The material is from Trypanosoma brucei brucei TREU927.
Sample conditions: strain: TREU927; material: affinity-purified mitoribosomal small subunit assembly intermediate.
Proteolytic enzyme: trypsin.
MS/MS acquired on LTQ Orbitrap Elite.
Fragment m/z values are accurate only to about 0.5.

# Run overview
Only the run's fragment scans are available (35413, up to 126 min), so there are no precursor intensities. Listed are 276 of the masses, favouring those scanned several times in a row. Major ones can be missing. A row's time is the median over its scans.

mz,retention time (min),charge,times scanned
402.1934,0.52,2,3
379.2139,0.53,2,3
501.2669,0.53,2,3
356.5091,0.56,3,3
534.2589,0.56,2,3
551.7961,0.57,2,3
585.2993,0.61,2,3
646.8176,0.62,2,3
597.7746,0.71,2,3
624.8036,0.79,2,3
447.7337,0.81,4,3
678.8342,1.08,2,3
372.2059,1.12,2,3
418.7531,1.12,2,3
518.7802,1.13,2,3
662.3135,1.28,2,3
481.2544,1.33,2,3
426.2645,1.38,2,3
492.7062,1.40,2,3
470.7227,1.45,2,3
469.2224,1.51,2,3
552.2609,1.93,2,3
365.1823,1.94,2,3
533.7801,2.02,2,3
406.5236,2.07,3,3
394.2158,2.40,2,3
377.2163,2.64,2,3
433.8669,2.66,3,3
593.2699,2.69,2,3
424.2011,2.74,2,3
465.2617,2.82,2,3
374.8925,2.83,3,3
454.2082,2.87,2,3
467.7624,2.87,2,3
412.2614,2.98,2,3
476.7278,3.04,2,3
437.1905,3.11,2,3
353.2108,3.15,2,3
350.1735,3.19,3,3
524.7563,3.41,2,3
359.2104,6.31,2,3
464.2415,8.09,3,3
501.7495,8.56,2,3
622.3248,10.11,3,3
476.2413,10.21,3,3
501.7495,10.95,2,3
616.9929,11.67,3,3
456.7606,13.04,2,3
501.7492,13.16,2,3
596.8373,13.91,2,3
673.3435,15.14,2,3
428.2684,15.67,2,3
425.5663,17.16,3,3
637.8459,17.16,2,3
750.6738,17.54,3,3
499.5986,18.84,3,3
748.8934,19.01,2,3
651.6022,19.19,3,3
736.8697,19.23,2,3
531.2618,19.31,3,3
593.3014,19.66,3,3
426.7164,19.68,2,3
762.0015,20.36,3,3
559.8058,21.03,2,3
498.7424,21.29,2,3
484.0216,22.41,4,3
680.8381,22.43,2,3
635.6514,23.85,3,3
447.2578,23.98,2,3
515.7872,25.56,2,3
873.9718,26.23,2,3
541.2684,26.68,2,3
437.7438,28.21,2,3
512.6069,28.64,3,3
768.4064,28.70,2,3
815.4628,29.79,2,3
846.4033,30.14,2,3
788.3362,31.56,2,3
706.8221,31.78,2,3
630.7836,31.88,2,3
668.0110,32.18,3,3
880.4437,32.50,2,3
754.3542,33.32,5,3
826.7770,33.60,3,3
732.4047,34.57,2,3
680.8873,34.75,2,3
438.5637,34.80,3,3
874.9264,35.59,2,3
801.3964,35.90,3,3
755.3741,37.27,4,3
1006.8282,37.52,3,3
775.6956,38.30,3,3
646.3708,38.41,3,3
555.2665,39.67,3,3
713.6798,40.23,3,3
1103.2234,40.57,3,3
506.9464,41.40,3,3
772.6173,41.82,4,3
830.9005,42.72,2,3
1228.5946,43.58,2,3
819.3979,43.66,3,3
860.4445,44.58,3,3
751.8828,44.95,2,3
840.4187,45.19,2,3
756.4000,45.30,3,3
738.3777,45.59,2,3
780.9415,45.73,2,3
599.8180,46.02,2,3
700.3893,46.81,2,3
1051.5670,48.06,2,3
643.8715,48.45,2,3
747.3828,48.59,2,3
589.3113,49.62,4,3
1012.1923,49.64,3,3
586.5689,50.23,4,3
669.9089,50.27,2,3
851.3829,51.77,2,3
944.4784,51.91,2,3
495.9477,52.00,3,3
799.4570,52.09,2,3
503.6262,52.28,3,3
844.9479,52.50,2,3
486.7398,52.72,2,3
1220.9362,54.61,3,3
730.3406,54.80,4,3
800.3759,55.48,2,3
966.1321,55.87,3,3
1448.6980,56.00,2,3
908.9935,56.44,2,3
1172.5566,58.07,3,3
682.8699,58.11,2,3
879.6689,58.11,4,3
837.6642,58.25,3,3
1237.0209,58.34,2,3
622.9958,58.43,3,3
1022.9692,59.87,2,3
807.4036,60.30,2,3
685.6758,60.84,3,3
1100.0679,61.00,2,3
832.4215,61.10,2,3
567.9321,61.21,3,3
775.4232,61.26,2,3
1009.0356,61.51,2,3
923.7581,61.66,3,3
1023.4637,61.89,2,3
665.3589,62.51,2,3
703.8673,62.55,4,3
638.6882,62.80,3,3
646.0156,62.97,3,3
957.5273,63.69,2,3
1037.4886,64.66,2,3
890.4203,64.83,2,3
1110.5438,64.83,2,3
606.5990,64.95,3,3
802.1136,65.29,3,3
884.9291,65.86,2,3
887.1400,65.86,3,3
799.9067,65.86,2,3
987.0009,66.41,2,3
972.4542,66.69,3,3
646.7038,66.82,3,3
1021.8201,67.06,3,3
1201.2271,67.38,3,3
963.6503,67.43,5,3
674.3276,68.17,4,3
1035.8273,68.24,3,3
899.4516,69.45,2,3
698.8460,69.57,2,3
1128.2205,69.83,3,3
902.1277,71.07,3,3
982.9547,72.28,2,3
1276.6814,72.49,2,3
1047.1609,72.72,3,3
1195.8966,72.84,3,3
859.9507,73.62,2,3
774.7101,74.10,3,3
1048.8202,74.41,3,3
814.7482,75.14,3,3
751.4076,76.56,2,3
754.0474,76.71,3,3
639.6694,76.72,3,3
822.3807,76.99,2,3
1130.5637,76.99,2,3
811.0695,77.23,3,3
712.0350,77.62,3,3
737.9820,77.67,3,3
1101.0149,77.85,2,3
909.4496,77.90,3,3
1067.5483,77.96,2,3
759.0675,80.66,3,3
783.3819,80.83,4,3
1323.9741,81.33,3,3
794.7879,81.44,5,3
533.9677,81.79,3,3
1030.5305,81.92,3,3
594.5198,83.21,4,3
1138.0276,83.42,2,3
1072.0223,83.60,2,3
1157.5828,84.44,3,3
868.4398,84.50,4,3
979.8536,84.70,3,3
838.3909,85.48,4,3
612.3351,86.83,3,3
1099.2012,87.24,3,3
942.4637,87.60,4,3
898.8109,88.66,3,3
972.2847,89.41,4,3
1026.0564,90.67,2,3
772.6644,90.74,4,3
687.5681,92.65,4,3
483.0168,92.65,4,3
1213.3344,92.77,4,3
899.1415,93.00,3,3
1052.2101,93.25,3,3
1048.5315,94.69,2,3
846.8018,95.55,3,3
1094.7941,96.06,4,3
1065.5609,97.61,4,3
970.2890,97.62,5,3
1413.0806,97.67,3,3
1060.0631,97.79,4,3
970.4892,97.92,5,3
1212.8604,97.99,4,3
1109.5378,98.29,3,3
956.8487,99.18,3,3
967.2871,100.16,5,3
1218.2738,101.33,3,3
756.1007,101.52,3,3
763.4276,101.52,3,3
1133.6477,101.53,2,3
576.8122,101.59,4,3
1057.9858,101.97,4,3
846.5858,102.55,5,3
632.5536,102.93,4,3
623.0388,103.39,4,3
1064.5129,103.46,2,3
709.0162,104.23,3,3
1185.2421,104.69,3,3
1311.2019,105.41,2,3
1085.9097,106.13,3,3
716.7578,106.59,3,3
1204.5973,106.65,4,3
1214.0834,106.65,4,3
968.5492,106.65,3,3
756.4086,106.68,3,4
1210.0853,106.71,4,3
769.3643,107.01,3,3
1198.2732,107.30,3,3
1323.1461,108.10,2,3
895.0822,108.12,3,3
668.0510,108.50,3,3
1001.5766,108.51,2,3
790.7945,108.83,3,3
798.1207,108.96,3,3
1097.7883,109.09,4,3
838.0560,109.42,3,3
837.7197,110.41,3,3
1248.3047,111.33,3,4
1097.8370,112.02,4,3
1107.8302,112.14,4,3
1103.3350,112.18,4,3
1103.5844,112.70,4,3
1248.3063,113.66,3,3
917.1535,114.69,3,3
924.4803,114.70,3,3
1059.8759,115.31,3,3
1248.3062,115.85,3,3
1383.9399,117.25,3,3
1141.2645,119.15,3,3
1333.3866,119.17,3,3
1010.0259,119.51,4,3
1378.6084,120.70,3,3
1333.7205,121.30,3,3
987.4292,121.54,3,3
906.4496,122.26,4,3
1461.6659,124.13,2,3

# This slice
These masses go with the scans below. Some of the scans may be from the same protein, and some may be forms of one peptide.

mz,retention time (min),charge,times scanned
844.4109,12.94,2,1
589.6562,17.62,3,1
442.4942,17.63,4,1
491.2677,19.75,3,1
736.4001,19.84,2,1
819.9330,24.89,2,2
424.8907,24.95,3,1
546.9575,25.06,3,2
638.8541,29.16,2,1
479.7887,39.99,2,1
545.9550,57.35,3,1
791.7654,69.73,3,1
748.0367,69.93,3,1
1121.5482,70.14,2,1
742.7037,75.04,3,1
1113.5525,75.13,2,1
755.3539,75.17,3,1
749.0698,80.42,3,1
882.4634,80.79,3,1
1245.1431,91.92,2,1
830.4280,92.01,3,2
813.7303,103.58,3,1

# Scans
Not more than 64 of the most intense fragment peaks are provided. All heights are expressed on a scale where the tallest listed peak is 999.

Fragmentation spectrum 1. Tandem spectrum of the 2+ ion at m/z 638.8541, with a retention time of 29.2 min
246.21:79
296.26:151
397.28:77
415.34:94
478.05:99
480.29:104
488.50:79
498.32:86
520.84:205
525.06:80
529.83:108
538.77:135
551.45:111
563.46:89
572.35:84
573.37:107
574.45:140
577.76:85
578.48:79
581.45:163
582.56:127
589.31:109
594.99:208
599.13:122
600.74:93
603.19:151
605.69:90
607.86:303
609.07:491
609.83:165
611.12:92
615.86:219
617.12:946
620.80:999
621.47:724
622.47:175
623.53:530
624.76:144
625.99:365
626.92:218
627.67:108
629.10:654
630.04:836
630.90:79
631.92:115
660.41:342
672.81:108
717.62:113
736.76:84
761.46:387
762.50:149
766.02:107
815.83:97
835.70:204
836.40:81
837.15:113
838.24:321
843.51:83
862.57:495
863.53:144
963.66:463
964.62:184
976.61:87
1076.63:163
Ion assignments:
246.21 y2 +VK
660.41 y6
761.46 y7 +T
862.57 y8 +T
963.66 y9 +T
1076.63 y10 +I
415.34 b4
296.26 b3-H2O
397.28 b4-H2O
498.32 b5-H2O
630.04 parent-H2O++
762.50 y7 isotope
863.53 y8 isotope
964.62 y9 isotope
ID: ISITTTDGEIVK
Estimated probability: 99%

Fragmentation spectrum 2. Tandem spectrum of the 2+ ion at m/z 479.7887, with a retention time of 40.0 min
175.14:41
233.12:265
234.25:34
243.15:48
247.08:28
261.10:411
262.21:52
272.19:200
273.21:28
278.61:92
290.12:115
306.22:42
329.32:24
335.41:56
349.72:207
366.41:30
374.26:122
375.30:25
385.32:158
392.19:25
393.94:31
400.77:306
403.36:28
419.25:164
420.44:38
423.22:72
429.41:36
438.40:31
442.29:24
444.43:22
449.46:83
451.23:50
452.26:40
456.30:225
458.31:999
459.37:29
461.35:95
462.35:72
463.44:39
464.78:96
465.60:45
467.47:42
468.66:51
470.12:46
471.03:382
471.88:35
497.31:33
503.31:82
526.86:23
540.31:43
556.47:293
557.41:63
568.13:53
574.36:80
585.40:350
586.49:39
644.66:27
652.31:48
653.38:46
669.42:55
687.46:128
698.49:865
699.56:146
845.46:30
Ion assignments:
175.14 y1 +R
272.19 y2 +P
385.32 y3 +I
456.30 y4 +A
585.40 y5 +E
698.49 y6 +I
349.72 y6++
845.46 y7 +F
261.10 b2 +LF
374.26 b3 +I
503.31 b4 +E
574.36 b5 +A
687.46 b6 +I
243.15 b2-H2O
669.42 b6-H2O
233.12 a2
471.03 parent-H2O++
375.30 b3 isotope
586.49 y5 isotope
699.56 y6 isotope
ID: LFIEAIPR
Estimated probability: 99%

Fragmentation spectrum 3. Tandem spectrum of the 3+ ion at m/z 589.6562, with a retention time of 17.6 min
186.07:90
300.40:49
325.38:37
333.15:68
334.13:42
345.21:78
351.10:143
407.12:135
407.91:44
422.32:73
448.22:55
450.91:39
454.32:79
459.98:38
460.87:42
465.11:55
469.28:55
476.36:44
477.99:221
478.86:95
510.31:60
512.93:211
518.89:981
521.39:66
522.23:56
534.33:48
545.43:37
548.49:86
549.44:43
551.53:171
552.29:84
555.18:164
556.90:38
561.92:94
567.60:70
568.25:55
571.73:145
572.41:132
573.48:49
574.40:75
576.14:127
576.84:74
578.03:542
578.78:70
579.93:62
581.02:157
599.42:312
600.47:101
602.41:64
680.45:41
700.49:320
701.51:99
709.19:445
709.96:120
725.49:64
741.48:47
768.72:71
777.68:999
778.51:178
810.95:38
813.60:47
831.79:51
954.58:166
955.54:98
Ion assignments:
599.42 y5
700.49 y6 +T
813.60 y7 +L
680.45 y12++
709.19 y13++ +G
777.68 y14++ +H
518.89 y14+++
351.10 b3 +NVH
578.03 b6 +GAV
725.49 b7 +F
954.58 b9 +ND
477.99 b9++
534.33 b10++ +L
810.95 b15++
333.15 b3-H2O
186.07 a2
600.47 y5 isotope
701.51 y6 isotope
955.54 b9 isotope
ID: NVHGAVFNDLTPVQKK
Estimated probability: 99%

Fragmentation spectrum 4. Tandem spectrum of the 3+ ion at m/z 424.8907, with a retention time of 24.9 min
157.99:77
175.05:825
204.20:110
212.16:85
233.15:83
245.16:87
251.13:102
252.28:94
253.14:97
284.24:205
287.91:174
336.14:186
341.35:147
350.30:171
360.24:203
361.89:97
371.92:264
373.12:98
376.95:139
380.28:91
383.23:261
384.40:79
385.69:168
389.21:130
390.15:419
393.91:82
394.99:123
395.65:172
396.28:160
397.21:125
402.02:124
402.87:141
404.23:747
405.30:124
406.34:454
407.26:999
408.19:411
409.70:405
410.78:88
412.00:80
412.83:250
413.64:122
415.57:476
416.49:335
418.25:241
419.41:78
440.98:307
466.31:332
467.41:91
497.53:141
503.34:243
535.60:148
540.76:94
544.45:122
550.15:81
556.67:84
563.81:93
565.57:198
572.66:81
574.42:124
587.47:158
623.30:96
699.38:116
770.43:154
Ion assignments:
204.20 y2 +GK
404.23 y4 +SL
503.34 y5 +V
574.42 y6 +A
287.91 y6++
699.38 b6
350.30 b6++
770.43 b7 +A
385.69 b7++
535.60 b10++ +VSL
405.30 y4 isotope
ID: FDHEGLAVSLGK
Estimated probability: 70%

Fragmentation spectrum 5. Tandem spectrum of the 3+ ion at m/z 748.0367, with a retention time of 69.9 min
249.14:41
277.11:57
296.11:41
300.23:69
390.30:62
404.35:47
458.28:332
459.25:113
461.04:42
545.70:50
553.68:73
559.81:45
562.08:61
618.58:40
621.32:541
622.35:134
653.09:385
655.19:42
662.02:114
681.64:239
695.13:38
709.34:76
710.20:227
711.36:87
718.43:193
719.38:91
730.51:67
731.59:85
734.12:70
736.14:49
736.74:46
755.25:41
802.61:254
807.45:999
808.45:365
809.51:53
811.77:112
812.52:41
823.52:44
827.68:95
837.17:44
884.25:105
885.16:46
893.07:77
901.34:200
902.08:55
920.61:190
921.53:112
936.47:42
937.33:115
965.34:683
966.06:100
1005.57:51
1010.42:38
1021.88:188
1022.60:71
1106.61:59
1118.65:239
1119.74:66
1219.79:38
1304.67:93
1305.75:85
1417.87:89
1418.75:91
Ion assignments:
458.28 y3 +PWR
621.32 y4 +Y
807.45 y5 +W
404.35 y5++
920.61 y6 +L
1106.61 y7 +W
1219.79 y8 +I
827.68 y12++
901.34 y13++ +M(ox)
936.47 y14++ +A
965.34 y15++ +G
1021.88 y16++ +I
681.64 y16+++
662.02 b12++
811.77 b14++ +LW
893.07 b15++ +Y
296.11 b3-H2O
1005.57 b10-H2O
1118.65 b11-H2O
559.81 b11-H2O++
1304.67 b12-H2O
653.09 b12-H2O++
802.61 b14-H2O++
884.25 b15-H2O++
718.43 b7 or b13++
459.25 y3 isotope
622.35 y4 isotope
808.45 y5 isotope
921.53 y6 isotope
1119.74 b11-H2O isotope
1305.75 b12-H2O isotope
ID: EAIGAM(ox)EHPAIWLWYPWR
Estimated probability: 99%

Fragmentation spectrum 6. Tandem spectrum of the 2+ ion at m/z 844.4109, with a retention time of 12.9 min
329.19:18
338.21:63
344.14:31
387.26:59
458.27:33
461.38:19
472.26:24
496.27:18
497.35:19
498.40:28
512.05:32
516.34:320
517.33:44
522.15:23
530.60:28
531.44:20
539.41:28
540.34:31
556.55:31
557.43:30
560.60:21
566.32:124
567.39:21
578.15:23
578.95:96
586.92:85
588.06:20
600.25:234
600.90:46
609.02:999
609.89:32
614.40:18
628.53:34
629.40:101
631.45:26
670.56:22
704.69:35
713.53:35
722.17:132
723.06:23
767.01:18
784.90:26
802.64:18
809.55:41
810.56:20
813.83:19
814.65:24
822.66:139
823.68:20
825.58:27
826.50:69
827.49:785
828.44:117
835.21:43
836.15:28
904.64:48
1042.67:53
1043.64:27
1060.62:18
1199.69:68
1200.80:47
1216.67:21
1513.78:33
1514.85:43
Ion assignments:
1216.67 y10
609.02 y10++
722.17 y12++ +PE
472.26 b4
1513.78 b13
539.41 y4-NH3
1199.69 y10-NH3
600.25 y10-H2O++ or y10-NH3++
1200.80 y10-NH3 isotope
ID: MNPEPPTPHMPQRR
Estimated probability: 95%

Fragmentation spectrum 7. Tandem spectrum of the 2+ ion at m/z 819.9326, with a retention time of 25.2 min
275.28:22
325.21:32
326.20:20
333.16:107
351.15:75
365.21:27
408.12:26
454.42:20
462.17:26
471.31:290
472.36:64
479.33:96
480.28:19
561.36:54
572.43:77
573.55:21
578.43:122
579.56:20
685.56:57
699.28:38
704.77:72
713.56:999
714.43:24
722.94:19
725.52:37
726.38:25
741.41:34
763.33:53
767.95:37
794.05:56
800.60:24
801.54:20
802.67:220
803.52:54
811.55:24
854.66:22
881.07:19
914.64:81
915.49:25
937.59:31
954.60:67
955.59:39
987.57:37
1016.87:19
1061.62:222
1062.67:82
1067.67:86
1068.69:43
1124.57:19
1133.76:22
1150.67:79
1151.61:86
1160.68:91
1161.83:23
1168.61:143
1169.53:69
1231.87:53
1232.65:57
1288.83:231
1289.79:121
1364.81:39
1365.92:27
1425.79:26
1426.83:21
Relative to scan 3, the neutral mass is about 128.10 Da lighter. The peaks in common include scan 3's b3, b6, b7 and b9. Shifted by that mass, divided by the ion's charge: that scan's y5 to 471.31 (y4 here), y6 to 572.43 (y5 here), y7 to 685.56 (y6 here), y14++ to 713.56 (y13++ here).
Ion assignments:
275.28 y2 +QK
471.31 y4 +PV
572.43 y5 +T
685.56 y6 +L
800.60 y7 +D
914.64 y8 +N
1061.62 y9 +F
1160.68 y10 +V
1231.87 y11 +A
1288.83 y12 +G
1425.79 y13 +H
713.56 y13++
351.15 b3 +NVH
408.12 b4 +G
479.33 b5 +A
578.43 b6 +V
725.52 b7 +F
954.60 b9 +ND
1067.67 b10 +L
1168.61 b11 +T
1364.81 b13 +PV
454.42 y4-NH3
333.16 b3-H2O
462.17 b5-NH3
561.36 b6-NH3
937.59 b9-NH3
1150.67 b11-H2O
1151.61 b11-NH3
472.36 y4 isotope
480.28 b5 isotope
573.55 y5 isotope
579.56 b6 isotope
915.49 y8 isotope
955.59 b9 isotope
1062.67 y9 isotope
1068.69 b10 isotope
1161.83 y10 isotope
1169.53 b11 isotope
1289.79 y12 isotope
1365.92 b13 isotope
1426.83 y13 isotope
ID: NVHGAVFNDLTPVQK
Estimated probability: 99%

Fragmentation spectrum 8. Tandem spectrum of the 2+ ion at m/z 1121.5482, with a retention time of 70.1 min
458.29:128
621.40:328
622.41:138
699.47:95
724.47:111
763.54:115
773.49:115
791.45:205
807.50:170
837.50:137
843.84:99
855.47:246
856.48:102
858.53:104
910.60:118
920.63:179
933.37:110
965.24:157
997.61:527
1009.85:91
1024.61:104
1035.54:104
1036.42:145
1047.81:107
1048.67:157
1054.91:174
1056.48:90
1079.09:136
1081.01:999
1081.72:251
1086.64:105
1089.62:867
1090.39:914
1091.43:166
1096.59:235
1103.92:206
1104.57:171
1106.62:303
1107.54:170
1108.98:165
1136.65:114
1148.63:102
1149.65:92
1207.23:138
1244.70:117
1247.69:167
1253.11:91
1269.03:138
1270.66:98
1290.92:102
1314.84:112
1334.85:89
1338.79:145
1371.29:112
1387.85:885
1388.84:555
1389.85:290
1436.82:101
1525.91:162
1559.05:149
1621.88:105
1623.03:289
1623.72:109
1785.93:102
The same neutral mass as scan 5, at another charge and at about the same time. The peaks in common include scan 5's y3, y4, y5, y6, y7 and y15++.
Ion assignments:
458.29 y3 +PWR
621.40 y4 +Y
807.50 y5 +W
920.63 y6 +L
1106.62 y7 +W
1387.85 y10 +PAI
965.24 y15++
855.47 b8
1136.65 b11 +PAI
1621.88 b14 +WLW
1089.62 y7-NH3
837.50 b8-H2O
622.41 y4 isotope
856.48 b8 isotope
1107.54 y7 isotope
1388.84 y10 isotope
ID: EAIGAM(ox)EHPAIWLWYPWR
Estimated probability: 90%

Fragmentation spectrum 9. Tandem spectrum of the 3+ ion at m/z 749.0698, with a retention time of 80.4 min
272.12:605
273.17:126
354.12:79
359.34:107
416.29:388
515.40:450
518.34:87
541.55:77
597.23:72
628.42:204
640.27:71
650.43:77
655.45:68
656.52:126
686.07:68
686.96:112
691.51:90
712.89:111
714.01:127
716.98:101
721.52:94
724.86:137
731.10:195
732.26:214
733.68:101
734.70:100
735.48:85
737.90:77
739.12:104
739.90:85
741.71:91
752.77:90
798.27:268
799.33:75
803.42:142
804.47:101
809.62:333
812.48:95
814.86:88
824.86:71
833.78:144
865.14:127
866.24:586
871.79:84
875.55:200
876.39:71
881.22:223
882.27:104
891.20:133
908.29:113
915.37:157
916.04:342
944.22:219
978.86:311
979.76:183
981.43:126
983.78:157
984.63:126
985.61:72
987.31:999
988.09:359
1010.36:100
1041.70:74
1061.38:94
Ion assignments:
359.34 y3 +ALR
416.29 y4 +G
515.40 y5 +V
628.42 y6 +L
741.71 y7 +L
812.48 y8 +A
655.45 b6
809.62 b15++
866.24 b16++ +L
915.37 b17++ +V
944.22 b18++ +G
752.77 y14++ or b14++
ID: AQEVLNSFEQSEAALLVGALR
Estimated probability: 90%

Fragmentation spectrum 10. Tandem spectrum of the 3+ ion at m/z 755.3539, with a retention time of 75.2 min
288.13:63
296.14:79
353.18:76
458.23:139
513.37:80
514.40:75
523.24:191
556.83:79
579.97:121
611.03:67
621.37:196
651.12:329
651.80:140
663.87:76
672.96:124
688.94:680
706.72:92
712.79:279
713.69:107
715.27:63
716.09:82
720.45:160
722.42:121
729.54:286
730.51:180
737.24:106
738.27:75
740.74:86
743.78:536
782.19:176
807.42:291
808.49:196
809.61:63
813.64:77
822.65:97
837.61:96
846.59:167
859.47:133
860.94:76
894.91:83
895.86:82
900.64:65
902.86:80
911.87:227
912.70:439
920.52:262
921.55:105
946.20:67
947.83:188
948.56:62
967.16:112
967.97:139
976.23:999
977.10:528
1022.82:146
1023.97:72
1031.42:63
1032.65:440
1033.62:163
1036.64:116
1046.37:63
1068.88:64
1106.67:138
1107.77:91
Against scan 5, the neutral mass is about 21.95 Da heavier. Recurring here: scan 5's y3, y4, y5, y6 and y7. Shifted by that mass, divided by the ion's charge: that scan's b12++ to 672.96, b14++ to 822.65, y13++ to 911.87, y14++ to 947.83, y15++ to 976.23.
Ion assignments:
458.23 y3 +PWR
621.37 y4 +Y
807.42 y5 +W
920.52 y6 +L
1106.67 y7 +W
846.59 y12++
911.87 y13++ +M
947.83 y14++ +A
976.23 y15++ +G
651.12 y15+++
1032.65 y16++ +I
688.94 y16+++
523.24 b10++
579.97 b11++ +I
672.96 b12++ +W
729.54 b13++ +L
822.65 b14++ +W
837.61 y12-H2O++
967.16 y15-H2O++
296.14 b3-H2O
353.18 b4-H2O
663.87 b12-H2O++
720.45 b13-H2O++
894.91 b15-H2O++
1036.64 b17-H2O++
808.49 y5 isotope
921.55 y6 isotope
1107.77 y7 isotope
ID: EAIGAMEHPAIWLWYPWR and a potassium ion in place of a proton (+37.956 Da), position not fixed by the fragments
Estimated probability: 90%

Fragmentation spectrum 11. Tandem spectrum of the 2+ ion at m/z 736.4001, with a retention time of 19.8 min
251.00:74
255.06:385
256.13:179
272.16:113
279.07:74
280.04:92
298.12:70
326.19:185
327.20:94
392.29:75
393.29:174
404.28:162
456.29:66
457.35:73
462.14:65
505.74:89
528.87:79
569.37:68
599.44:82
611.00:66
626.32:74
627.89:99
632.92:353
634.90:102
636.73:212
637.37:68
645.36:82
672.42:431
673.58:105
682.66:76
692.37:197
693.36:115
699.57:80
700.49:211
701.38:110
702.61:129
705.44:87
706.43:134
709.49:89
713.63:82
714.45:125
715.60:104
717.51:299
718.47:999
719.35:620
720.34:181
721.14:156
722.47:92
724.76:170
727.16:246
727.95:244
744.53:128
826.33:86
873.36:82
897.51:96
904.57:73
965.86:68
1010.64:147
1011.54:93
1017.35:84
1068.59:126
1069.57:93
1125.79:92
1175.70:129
Ion assignments:
404.28 y4
744.53 y8
1010.64 y10 +HE
462.14 b4
599.44 b5 +H
1068.59 b10
634.90 b12++ +SL
1011.54 y10 isotope
1069.57 b10 isotope
ID: AKFDHEGLAVSLGK
Estimated probability: 99%

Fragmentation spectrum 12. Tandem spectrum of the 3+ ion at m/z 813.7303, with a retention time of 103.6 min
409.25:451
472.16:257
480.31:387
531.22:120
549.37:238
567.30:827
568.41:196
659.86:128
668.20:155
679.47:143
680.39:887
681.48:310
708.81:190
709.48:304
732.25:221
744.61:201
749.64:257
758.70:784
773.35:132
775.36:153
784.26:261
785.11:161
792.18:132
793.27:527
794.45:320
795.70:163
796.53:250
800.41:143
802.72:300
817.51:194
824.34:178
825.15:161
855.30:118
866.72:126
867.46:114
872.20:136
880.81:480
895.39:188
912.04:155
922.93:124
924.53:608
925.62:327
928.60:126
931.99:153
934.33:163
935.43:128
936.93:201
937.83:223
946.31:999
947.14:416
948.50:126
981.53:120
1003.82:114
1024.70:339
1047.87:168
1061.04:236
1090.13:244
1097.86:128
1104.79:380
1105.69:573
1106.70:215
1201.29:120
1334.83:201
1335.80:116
Ion assignments:
409.25 y3 +FSR
480.31 y4 +A
567.30 y5 +S
680.39 y6 +L
924.53 y8 +MI
1334.83 y12
1003.82 y18++
1061.04 y19++ +D
1104.79 y20++ +S
668.20 b6
895.39 b8 +NL
708.81 b13++
758.70 b14++ +V
824.34 b15++ +M
880.81 b16++ +I
936.93 b17++ +L
568.41 y5 isotope
681.48 y6 isotope
925.62 y8 isotope
1335.80 y12 isotope
ID: C(cam)ASDDPNLPLPDVVMILSAFSR, carrying a sodium ion in place of a proton (+21.982 Da) at an undetermined site
Estimated probability: 90%

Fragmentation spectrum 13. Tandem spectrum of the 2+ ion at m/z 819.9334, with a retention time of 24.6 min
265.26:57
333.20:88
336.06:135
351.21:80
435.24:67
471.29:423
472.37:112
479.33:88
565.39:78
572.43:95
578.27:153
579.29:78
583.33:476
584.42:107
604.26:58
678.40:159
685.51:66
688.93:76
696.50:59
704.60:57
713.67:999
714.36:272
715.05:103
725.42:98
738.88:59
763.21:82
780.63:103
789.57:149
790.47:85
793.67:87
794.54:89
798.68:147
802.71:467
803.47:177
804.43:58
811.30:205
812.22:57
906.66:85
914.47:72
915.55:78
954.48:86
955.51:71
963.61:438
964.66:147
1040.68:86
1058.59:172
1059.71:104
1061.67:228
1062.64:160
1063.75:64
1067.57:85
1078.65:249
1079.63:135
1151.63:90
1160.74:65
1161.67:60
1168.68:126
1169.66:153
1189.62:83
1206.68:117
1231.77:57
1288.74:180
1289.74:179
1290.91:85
Same precursor as scan 7. Shared peaks include that scan's y5, y6, y8, y9, y10, y11, y12 and y13++.
Ion assignments:
471.29 y4
572.43 y5 +T
685.51 y6 +L
914.47 y8 +ND
1061.67 y9 +F
1160.74 y10 +V
1231.77 y11 +A
1288.74 y12 +G
713.67 y13++ +H
763.21 y14++ +V
351.21 b3 +NVH
479.33 b5 +GA
578.27 b6 +V
725.42 b7 +F
954.48 b9 +ND
1067.57 b10 +L
1168.68 b11 +T
704.60 y13-H2O++
333.20 b3-H2O
1151.63 b11-NH3
811.30 parent-H2O++
472.37 y4 isotope
579.29 b6 isotope
1062.64 y9 isotope
1161.67 y10 isotope
1289.74 y12 isotope
ID: NVHGAVFNDLTPVQK
Estimated probability: 99%

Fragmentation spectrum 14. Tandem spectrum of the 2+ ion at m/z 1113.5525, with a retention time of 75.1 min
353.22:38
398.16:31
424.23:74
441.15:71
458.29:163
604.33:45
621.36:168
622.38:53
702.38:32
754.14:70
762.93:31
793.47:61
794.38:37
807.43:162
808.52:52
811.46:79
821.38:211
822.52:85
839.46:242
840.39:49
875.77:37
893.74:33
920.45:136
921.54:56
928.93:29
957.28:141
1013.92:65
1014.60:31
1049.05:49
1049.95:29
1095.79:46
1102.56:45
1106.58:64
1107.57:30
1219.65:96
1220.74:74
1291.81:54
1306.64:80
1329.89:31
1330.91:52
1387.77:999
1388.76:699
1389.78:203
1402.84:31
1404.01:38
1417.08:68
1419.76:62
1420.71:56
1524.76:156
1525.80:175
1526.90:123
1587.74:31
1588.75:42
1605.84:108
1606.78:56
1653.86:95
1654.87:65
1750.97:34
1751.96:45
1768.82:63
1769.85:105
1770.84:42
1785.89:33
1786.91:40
Relative to scan 8, this peptide measures about 15.99 Da lighter. Shared peaks include that scan's y3, y4, y5, y6, y7 and y10. Moved by the same mass, divided by the ion's charge: scan 8's b8 to 839.46, b14 to 1605.84, y15++ to 957.28.
Ion assignments:
458.29 y3 +PWR
621.36 y4 +Y
807.43 y5 +W
920.45 y6 +L
1106.58 y7 +W
1219.65 y8 +I
1387.77 y10 +PA
1524.76 y11 +H
762.93 y11++
1653.86 y12 +E
957.28 y15++ +GAM
1049.05 y17++ +AI
702.38 b7
839.46 b8 +H
1306.64 b12
1419.76 b13 +L
1605.84 b14 +W
1768.82 b15 +Y
604.33 y4-NH3
353.22 b4-H2O
424.23 b5-H2O
821.38 b8-H2O
1102.56 b11-H2O
1587.74 b14-H2O
1588.75 b14-NH3
1750.97 b15-H2O
811.46 a8
622.38 y4 isotope
808.52 y5 isotope
822.52 b8-H2O isotope
840.39 b8 isotope
921.54 y6 isotope
1107.57 y7 isotope
1220.74 y8 isotope
1388.76 y10 isotope
1420.71 b13 isotope
1525.80 y11 isotope
1606.78 b14 isotope
1654.87 y12 isotope
ID: EAIGAMEHPAIWLWYPWR
Estimated probability: 99%

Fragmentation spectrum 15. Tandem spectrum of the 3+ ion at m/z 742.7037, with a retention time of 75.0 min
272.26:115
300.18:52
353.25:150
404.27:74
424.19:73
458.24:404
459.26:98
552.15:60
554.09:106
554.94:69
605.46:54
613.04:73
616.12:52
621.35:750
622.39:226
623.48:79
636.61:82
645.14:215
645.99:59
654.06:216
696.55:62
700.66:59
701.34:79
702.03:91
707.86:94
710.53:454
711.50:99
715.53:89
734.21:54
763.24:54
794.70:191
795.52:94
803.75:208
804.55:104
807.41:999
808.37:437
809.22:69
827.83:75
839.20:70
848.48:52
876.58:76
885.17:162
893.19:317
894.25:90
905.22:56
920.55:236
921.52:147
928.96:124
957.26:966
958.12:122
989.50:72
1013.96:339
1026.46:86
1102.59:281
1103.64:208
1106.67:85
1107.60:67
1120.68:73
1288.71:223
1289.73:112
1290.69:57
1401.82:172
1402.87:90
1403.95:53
Same neutral mass as scan 14, at another charge and at about the same time. Shared peaks include that scan's b8, y3, y4, y5, y6, y7, y11++ and y15++.
Ion assignments:
458.24 y3 +PWR
621.35 y4 +Y
807.41 y5 +W
404.27 y5++
920.55 y6 +L
1106.67 y7 +W
554.09 y7++
763.24 y11++
827.83 y12++ +E
893.19 y13++ +M
928.96 y14++ +A
957.26 y15++ +G
1013.96 y16++ +I
839.20 b8
1120.68 b11 +PAI
654.06 b12++ +W
710.53 b13++ +L
803.75 b14++ +W
885.17 b15++ +Y
1026.46 b17++ +PW
353.25 b4-H2O
424.19 b5-H2O
989.50 b10-H2O
1102.59 b11-H2O
1288.71 b12-H2O
701.34 b13-H2O++
794.70 b14-H2O++
459.26 y3 isotope
622.39 y4 isotope
808.37 y5 isotope
921.52 y6 isotope
1103.64 b11-H2O isotope
1107.60 y7 isotope
1289.73 b12-H2O isotope
ID: EAIGAMEHPAIWLWYPWR
Estimated probability: 99%

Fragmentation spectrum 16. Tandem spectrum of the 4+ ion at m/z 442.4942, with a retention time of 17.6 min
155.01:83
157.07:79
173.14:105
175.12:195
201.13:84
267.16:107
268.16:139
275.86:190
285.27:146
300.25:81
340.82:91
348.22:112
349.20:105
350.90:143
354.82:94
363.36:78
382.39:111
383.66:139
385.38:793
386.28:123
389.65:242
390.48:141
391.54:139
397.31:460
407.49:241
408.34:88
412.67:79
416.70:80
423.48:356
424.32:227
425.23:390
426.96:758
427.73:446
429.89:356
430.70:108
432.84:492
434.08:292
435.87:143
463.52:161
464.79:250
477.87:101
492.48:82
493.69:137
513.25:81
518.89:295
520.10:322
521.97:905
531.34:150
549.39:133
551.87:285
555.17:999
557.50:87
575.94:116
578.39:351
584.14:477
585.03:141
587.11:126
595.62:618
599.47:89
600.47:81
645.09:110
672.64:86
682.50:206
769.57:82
The same neutral mass as scan 3, in a different charge state and at about the same time. Shared peaks include that scan's b6, b9++ and y5.
Ion assignments:
599.47 y5
464.79 y8++ +DLT
521.97 y9++ +N
595.62 y10++ +F
397.31 y10+++
645.09 y11++ +V
578.39 b6
363.36 b7++ +F
477.87 b9++ +ND
385.38 y3-H2O
386.28 y3-H2O isotope
ID: NVHGAVFNDLTPVQKK
Estimated probability: 99%

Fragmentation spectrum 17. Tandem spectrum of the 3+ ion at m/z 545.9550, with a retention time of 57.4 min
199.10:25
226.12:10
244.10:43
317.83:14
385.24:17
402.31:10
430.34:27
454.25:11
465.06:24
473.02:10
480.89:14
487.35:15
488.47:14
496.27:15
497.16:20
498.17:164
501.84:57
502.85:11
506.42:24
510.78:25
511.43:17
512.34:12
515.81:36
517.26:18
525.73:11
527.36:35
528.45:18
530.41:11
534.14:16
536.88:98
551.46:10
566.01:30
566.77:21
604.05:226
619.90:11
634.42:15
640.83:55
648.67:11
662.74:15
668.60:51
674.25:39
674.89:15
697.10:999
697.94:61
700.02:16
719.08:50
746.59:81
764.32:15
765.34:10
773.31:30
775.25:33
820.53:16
Ion assignments:
510.78 y9++
604.05 y11++ +DA
697.10 y12++ +W
465.06 y12+++
746.59 y13++ +V
498.17 y13+++
775.25 y14++ +G
244.10 b3 +SGV
430.34 b4 +W
501.84 y9-H2O++
527.36 b5-H2O
515.81 b10-H2O++
ID: SGVWDATLFADLGKR
Estimated probability: 85%

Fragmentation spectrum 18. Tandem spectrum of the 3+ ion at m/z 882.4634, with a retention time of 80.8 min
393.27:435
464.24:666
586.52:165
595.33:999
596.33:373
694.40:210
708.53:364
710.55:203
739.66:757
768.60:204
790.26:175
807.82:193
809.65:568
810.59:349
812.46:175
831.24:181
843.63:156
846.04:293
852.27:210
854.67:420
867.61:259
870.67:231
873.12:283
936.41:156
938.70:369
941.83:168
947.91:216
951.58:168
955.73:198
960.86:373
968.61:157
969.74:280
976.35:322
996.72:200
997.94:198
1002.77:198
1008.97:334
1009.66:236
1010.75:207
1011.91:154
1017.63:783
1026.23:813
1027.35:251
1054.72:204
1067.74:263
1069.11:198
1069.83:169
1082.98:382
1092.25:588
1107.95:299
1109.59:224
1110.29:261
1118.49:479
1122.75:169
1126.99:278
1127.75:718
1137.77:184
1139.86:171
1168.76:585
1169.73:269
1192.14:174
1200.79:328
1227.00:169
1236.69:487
Ion assignments:
393.27 y3 +FAR
464.24 y4 +A
595.33 y5 +M
708.53 y6 +L
809.65 y7 +T
938.70 y8 +E
1009.66 y9 +A
1122.75 y10 +L
790.26 y14++
867.61 b7
1067.74 b9 +SL
1168.76 b10 +T
854.67 b15++
969.74 b17++ +ET
1026.23 b18++ +L
1200.79 b21++ +MAF
739.66 y13++ or b6
596.33 y5 isotope
810.59 y7 isotope
1169.73 b10 isotope
ID: RVVQQQQSLTPEELAETLMAFAR
Estimated probability: 99%

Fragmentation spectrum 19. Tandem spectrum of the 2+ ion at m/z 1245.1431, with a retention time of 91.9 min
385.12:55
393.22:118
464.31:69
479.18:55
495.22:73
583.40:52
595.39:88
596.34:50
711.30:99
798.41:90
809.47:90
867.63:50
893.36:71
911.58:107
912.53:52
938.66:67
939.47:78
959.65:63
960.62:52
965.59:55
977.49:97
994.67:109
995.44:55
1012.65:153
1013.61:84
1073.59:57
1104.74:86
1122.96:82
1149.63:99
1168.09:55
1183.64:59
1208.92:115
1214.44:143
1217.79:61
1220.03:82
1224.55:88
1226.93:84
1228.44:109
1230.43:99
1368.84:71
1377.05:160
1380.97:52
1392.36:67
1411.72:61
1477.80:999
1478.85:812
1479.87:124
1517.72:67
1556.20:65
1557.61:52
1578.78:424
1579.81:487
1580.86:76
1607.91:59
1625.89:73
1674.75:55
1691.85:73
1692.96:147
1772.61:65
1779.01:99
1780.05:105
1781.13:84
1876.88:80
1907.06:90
Relative to scan 18, this peptide measures about 156.10 Da lighter. Shared peaks include that scan's y3, y4, y5, y7 and y8. Shifted by that mass: scan 18's b7 to 711.30 (b6 here), b9 to 911.58 (b8 here), b10 to 1012.65 (b9 here).
Ion assignments:
393.22 y3 +FAR
464.31 y4 +A
595.39 y5 +M
809.47 y7 +TL
938.66 y8 +E
1477.80 y13
1578.78 y14 +T
1691.85 y15 +L
1779.01 y16 +S
1907.06 y17 +Q
583.40 b5
711.30 b6 +Q
798.41 b7 +S
911.58 b8 +L
1012.65 b9 +T
1104.74 y10-H2O
893.36 b8-H2O
994.67 b9-H2O
1876.88 b17-H2O
912.53 b8 isotope
1013.61 b9 isotope
1478.85 y13 isotope
1579.81 y14 isotope
1780.05 y16 isotope
ID: VVQQQQSLTPEELAETLMAFAR
Estimated probability: 99%

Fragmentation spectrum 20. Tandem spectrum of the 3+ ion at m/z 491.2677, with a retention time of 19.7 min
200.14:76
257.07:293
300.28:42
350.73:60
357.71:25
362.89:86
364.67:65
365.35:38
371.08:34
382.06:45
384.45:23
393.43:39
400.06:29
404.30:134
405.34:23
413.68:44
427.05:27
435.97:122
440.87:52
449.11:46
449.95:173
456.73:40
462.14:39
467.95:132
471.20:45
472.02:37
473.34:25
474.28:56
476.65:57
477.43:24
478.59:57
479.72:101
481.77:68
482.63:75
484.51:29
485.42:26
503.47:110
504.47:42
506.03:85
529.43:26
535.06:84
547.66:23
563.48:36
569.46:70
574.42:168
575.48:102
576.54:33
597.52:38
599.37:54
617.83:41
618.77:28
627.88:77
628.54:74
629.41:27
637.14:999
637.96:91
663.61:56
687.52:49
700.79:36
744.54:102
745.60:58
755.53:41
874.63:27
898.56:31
Same neutral mass as scan 11, in a different charge state and at about the same time. Shared peaks include that scan's b5, y4 and y8.
Ion assignments:
404.30 y4
503.47 y5 +V
574.42 y6 +A
687.52 y7 +L
744.54 y8 +G
506.03 y10++ +HE
563.48 y11++ +D
637.14 y12++ +F
467.95 y13+++ +K
200.14 b2 +AK
599.37 b5 +FDH
898.56 b8 +EGL
449.95 b8++
535.06 b10++ +AV
405.34 y4 isotope
504.47 y5 isotope
745.60 y8 isotope
ID: AKFDHEGLAVSLGK
Estimated probability: 99%

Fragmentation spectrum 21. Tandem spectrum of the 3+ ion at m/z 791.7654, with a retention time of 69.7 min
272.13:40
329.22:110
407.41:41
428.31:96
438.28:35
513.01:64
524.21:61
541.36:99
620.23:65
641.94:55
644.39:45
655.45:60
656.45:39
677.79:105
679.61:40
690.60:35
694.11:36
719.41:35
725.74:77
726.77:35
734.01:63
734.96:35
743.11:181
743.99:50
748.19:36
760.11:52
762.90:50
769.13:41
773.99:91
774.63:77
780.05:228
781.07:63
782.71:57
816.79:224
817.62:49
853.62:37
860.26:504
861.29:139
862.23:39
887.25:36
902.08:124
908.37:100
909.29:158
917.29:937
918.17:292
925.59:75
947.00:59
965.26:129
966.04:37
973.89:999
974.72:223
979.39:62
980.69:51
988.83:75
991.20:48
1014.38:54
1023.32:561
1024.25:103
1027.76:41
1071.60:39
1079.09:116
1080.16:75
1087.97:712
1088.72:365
Ion assignments:
743.11 y14++
816.79 y15++ +F
860.26 y16++ +S
917.29 y17++ +N
973.89 y18++ +L
1023.32 y19++ +V
1087.97 y20++ +E
329.22 b3 +AQE
428.31 b4 +V
541.36 b5 +L
655.45 b6 +N
ID: AQEVLNSFEQSEAALLVGALRK
Estimated probability: 90%

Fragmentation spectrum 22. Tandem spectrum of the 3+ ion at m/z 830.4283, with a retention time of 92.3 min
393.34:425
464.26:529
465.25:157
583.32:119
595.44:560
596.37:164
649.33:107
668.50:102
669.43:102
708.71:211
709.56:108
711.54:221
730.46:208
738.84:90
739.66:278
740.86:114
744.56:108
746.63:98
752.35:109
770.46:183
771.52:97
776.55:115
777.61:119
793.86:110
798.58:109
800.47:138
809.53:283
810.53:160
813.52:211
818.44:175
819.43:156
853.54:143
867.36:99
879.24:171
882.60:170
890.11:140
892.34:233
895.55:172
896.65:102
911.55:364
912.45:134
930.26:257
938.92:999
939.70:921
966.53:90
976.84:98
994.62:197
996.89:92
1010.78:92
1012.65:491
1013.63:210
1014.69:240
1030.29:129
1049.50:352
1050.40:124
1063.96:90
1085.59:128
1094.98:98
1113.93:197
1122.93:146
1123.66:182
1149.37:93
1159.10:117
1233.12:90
Same neutral mass as scan 19, in a different charge state and at about the same time. The peaks in common include scan 19's b6, b7, b8, b9, y3, y4, y5 and y7.
Ion assignments:
393.34 y3 +FAR
464.26 y4 +A
595.44 y5 +M
809.53 y7 +TL
739.66 y13++
890.11 y16++ +SLT
711.54 b6
798.58 b7 +S
911.55 b8 +L
1012.65 b9 +T
776.55 b14++
1049.50 b19++
1122.93 b20++ +F
994.62 b9-H2O
882.60 b16-H2O++
1149.37 b21-H2O++
465.25 y4 isotope
596.37 y5 isotope
810.53 y7 isotope
912.45 b8 isotope
ID: VVQQQQSLTPEELAETLMAFAR
Estimated probability: 99%

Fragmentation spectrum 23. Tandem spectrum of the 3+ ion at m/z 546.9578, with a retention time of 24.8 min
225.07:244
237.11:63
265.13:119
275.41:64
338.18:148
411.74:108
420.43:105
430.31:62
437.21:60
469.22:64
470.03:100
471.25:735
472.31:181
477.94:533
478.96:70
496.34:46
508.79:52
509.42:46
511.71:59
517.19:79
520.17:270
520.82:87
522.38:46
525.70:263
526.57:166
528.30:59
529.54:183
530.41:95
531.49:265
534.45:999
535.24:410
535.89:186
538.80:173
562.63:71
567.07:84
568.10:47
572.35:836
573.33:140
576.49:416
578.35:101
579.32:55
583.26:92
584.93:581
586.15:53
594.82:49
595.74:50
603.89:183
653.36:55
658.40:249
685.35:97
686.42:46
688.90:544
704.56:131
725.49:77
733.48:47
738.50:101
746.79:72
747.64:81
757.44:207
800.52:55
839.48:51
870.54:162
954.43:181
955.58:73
The same neutral mass as scan 13, in a different charge state and at about the same time. Recurring here: scan 13's b6, b7, b9, y4, y5 and y6.
Ion assignments:
471.25 y4
572.35 y5 +T
685.35 y6 +L
800.52 y7 +D
531.49 y9++ +FN
578.35 b6
725.49 b7 +F
839.48 b8 +N
420.43 b8++
954.43 b9 +D
477.94 b9++
534.45 b10++ +L
584.93 b11++ +T
746.79 b14++ +PVQ
704.56 y13-H2O++
472.31 y4 isotope
573.33 y5 isotope
686.42 y6 isotope
955.58 b9 isotope
ID: NVHGAVFNDLTPVQK
Estimated probability: 99%

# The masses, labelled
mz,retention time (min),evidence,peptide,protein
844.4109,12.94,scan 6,MNPEPPTPHMPQRR,Uncharacterized protein (Q4GZ99)
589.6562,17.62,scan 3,NVHGAVFNDLTPVQKK,Uncharacterized protein (Q4GZ99)
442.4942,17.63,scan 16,NVHGAVFNDLTPVQKK,Uncharacterized protein (Q4GZ99)
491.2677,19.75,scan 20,AKFDHEGLAVSLGK,RNA-editing substrate-binding complex 6 protein domain-containing protein (Q389X9)
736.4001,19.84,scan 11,AKFDHEGLAVSLGK,RNA-editing substrate-binding complex 6 protein domain-containing protein (Q389X9)
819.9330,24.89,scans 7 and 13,NVHGAVFNDLTPVQK,Uncharacterized protein (Q4GZ99)
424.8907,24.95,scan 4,FDHEGLAVSLGK (uncertain),"RNA-editing substrate-binding complex 6 protein domain-containing protein (Q389X9), if the peptide is right"
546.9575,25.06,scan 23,NVHGAVFNDLTPVQK,Uncharacterized protein (Q4GZ99)
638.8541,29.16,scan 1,ISITTTDGEIVK,Uncharacterized protein (Q4GZ99)
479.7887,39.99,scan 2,LFIEAIPR,RNA-editing substrate-binding complex 6 protein domain-containing protein (Q389X9)
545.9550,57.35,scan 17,SGVWDATLFADLGKR,RNA-editing substrate-binding complex 6 protein domain-containing protein (Q389X9)
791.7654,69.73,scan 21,AQEVLNSFEQSEAALLVGALRK,RNA-editing substrate-binding complex 6 protein domain-containing protein (Q389X9)
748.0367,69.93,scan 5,EAIGAM(ox)EHPAIWLWYPWR,Uncharacterized protein (Q4GZ99)
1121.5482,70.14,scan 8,EAIGAM(ox)EHPAIWLWYPWR,Uncharacterized protein (Q4GZ99)
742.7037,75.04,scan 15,EAIGAMEHPAIWLWYPWR,Uncharacterized protein (Q4GZ99)
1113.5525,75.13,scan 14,EAIGAMEHPAIWLWYPWR,Uncharacterized protein (Q4GZ99)
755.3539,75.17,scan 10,"EAIGAMEHPAIWLWYPWR plus a potassium ion in place of a proton (+37.956 Da), site not determined",Uncharacterized protein (Q4GZ99)
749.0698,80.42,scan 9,AQEVLNSFEQSEAALLVGALR,RNA-editing substrate-binding complex 6 protein domain-containing protein (Q389X9)
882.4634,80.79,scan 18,RVVQQQQSLTPEELAETLMAFAR,RNA-editing substrate-binding complex 6 protein domain-containing protein (Q389X9)
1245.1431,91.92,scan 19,VVQQQQSLTPEELAETLMAFAR,RNA-editing substrate-binding complex 6 protein domain-containing protein (Q389X9)
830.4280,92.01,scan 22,VVQQQQSLTPEELAETLMAFAR,RNA-editing substrate-binding complex 6 protein domain-containing protein (Q389X9)
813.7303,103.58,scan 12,C(cam)ASDDPNLPLPDVVMILSAFSR + a sodium ion in place of a proton (+21.982 Da) (site open),RNA-editing substrate-binding complex 6 protein domain-containing protein (Q389X9)

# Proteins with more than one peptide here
- Scans 1, 3, 5, 6, 7, 8, 10, 13, 14, 15, 16 and 23: 5 peptides of Uncharacterized protein (TB927.1.1200, Q4GZ99). These scans cover residues 37-48, 63-94 and 98-113 of its 429 residues.
- Scans 2, 9, 11, 12, 17, 18, 19, 20, 21 and 22: 8 peptides of RNA-editing substrate-binding complex 6 protein domain-containing protein (Tb10.6k15.0310, Q389X9). These scans cover residues 676-734, 816-823 and 935-970 of its 1024 residues. Scan 4 may belong here too.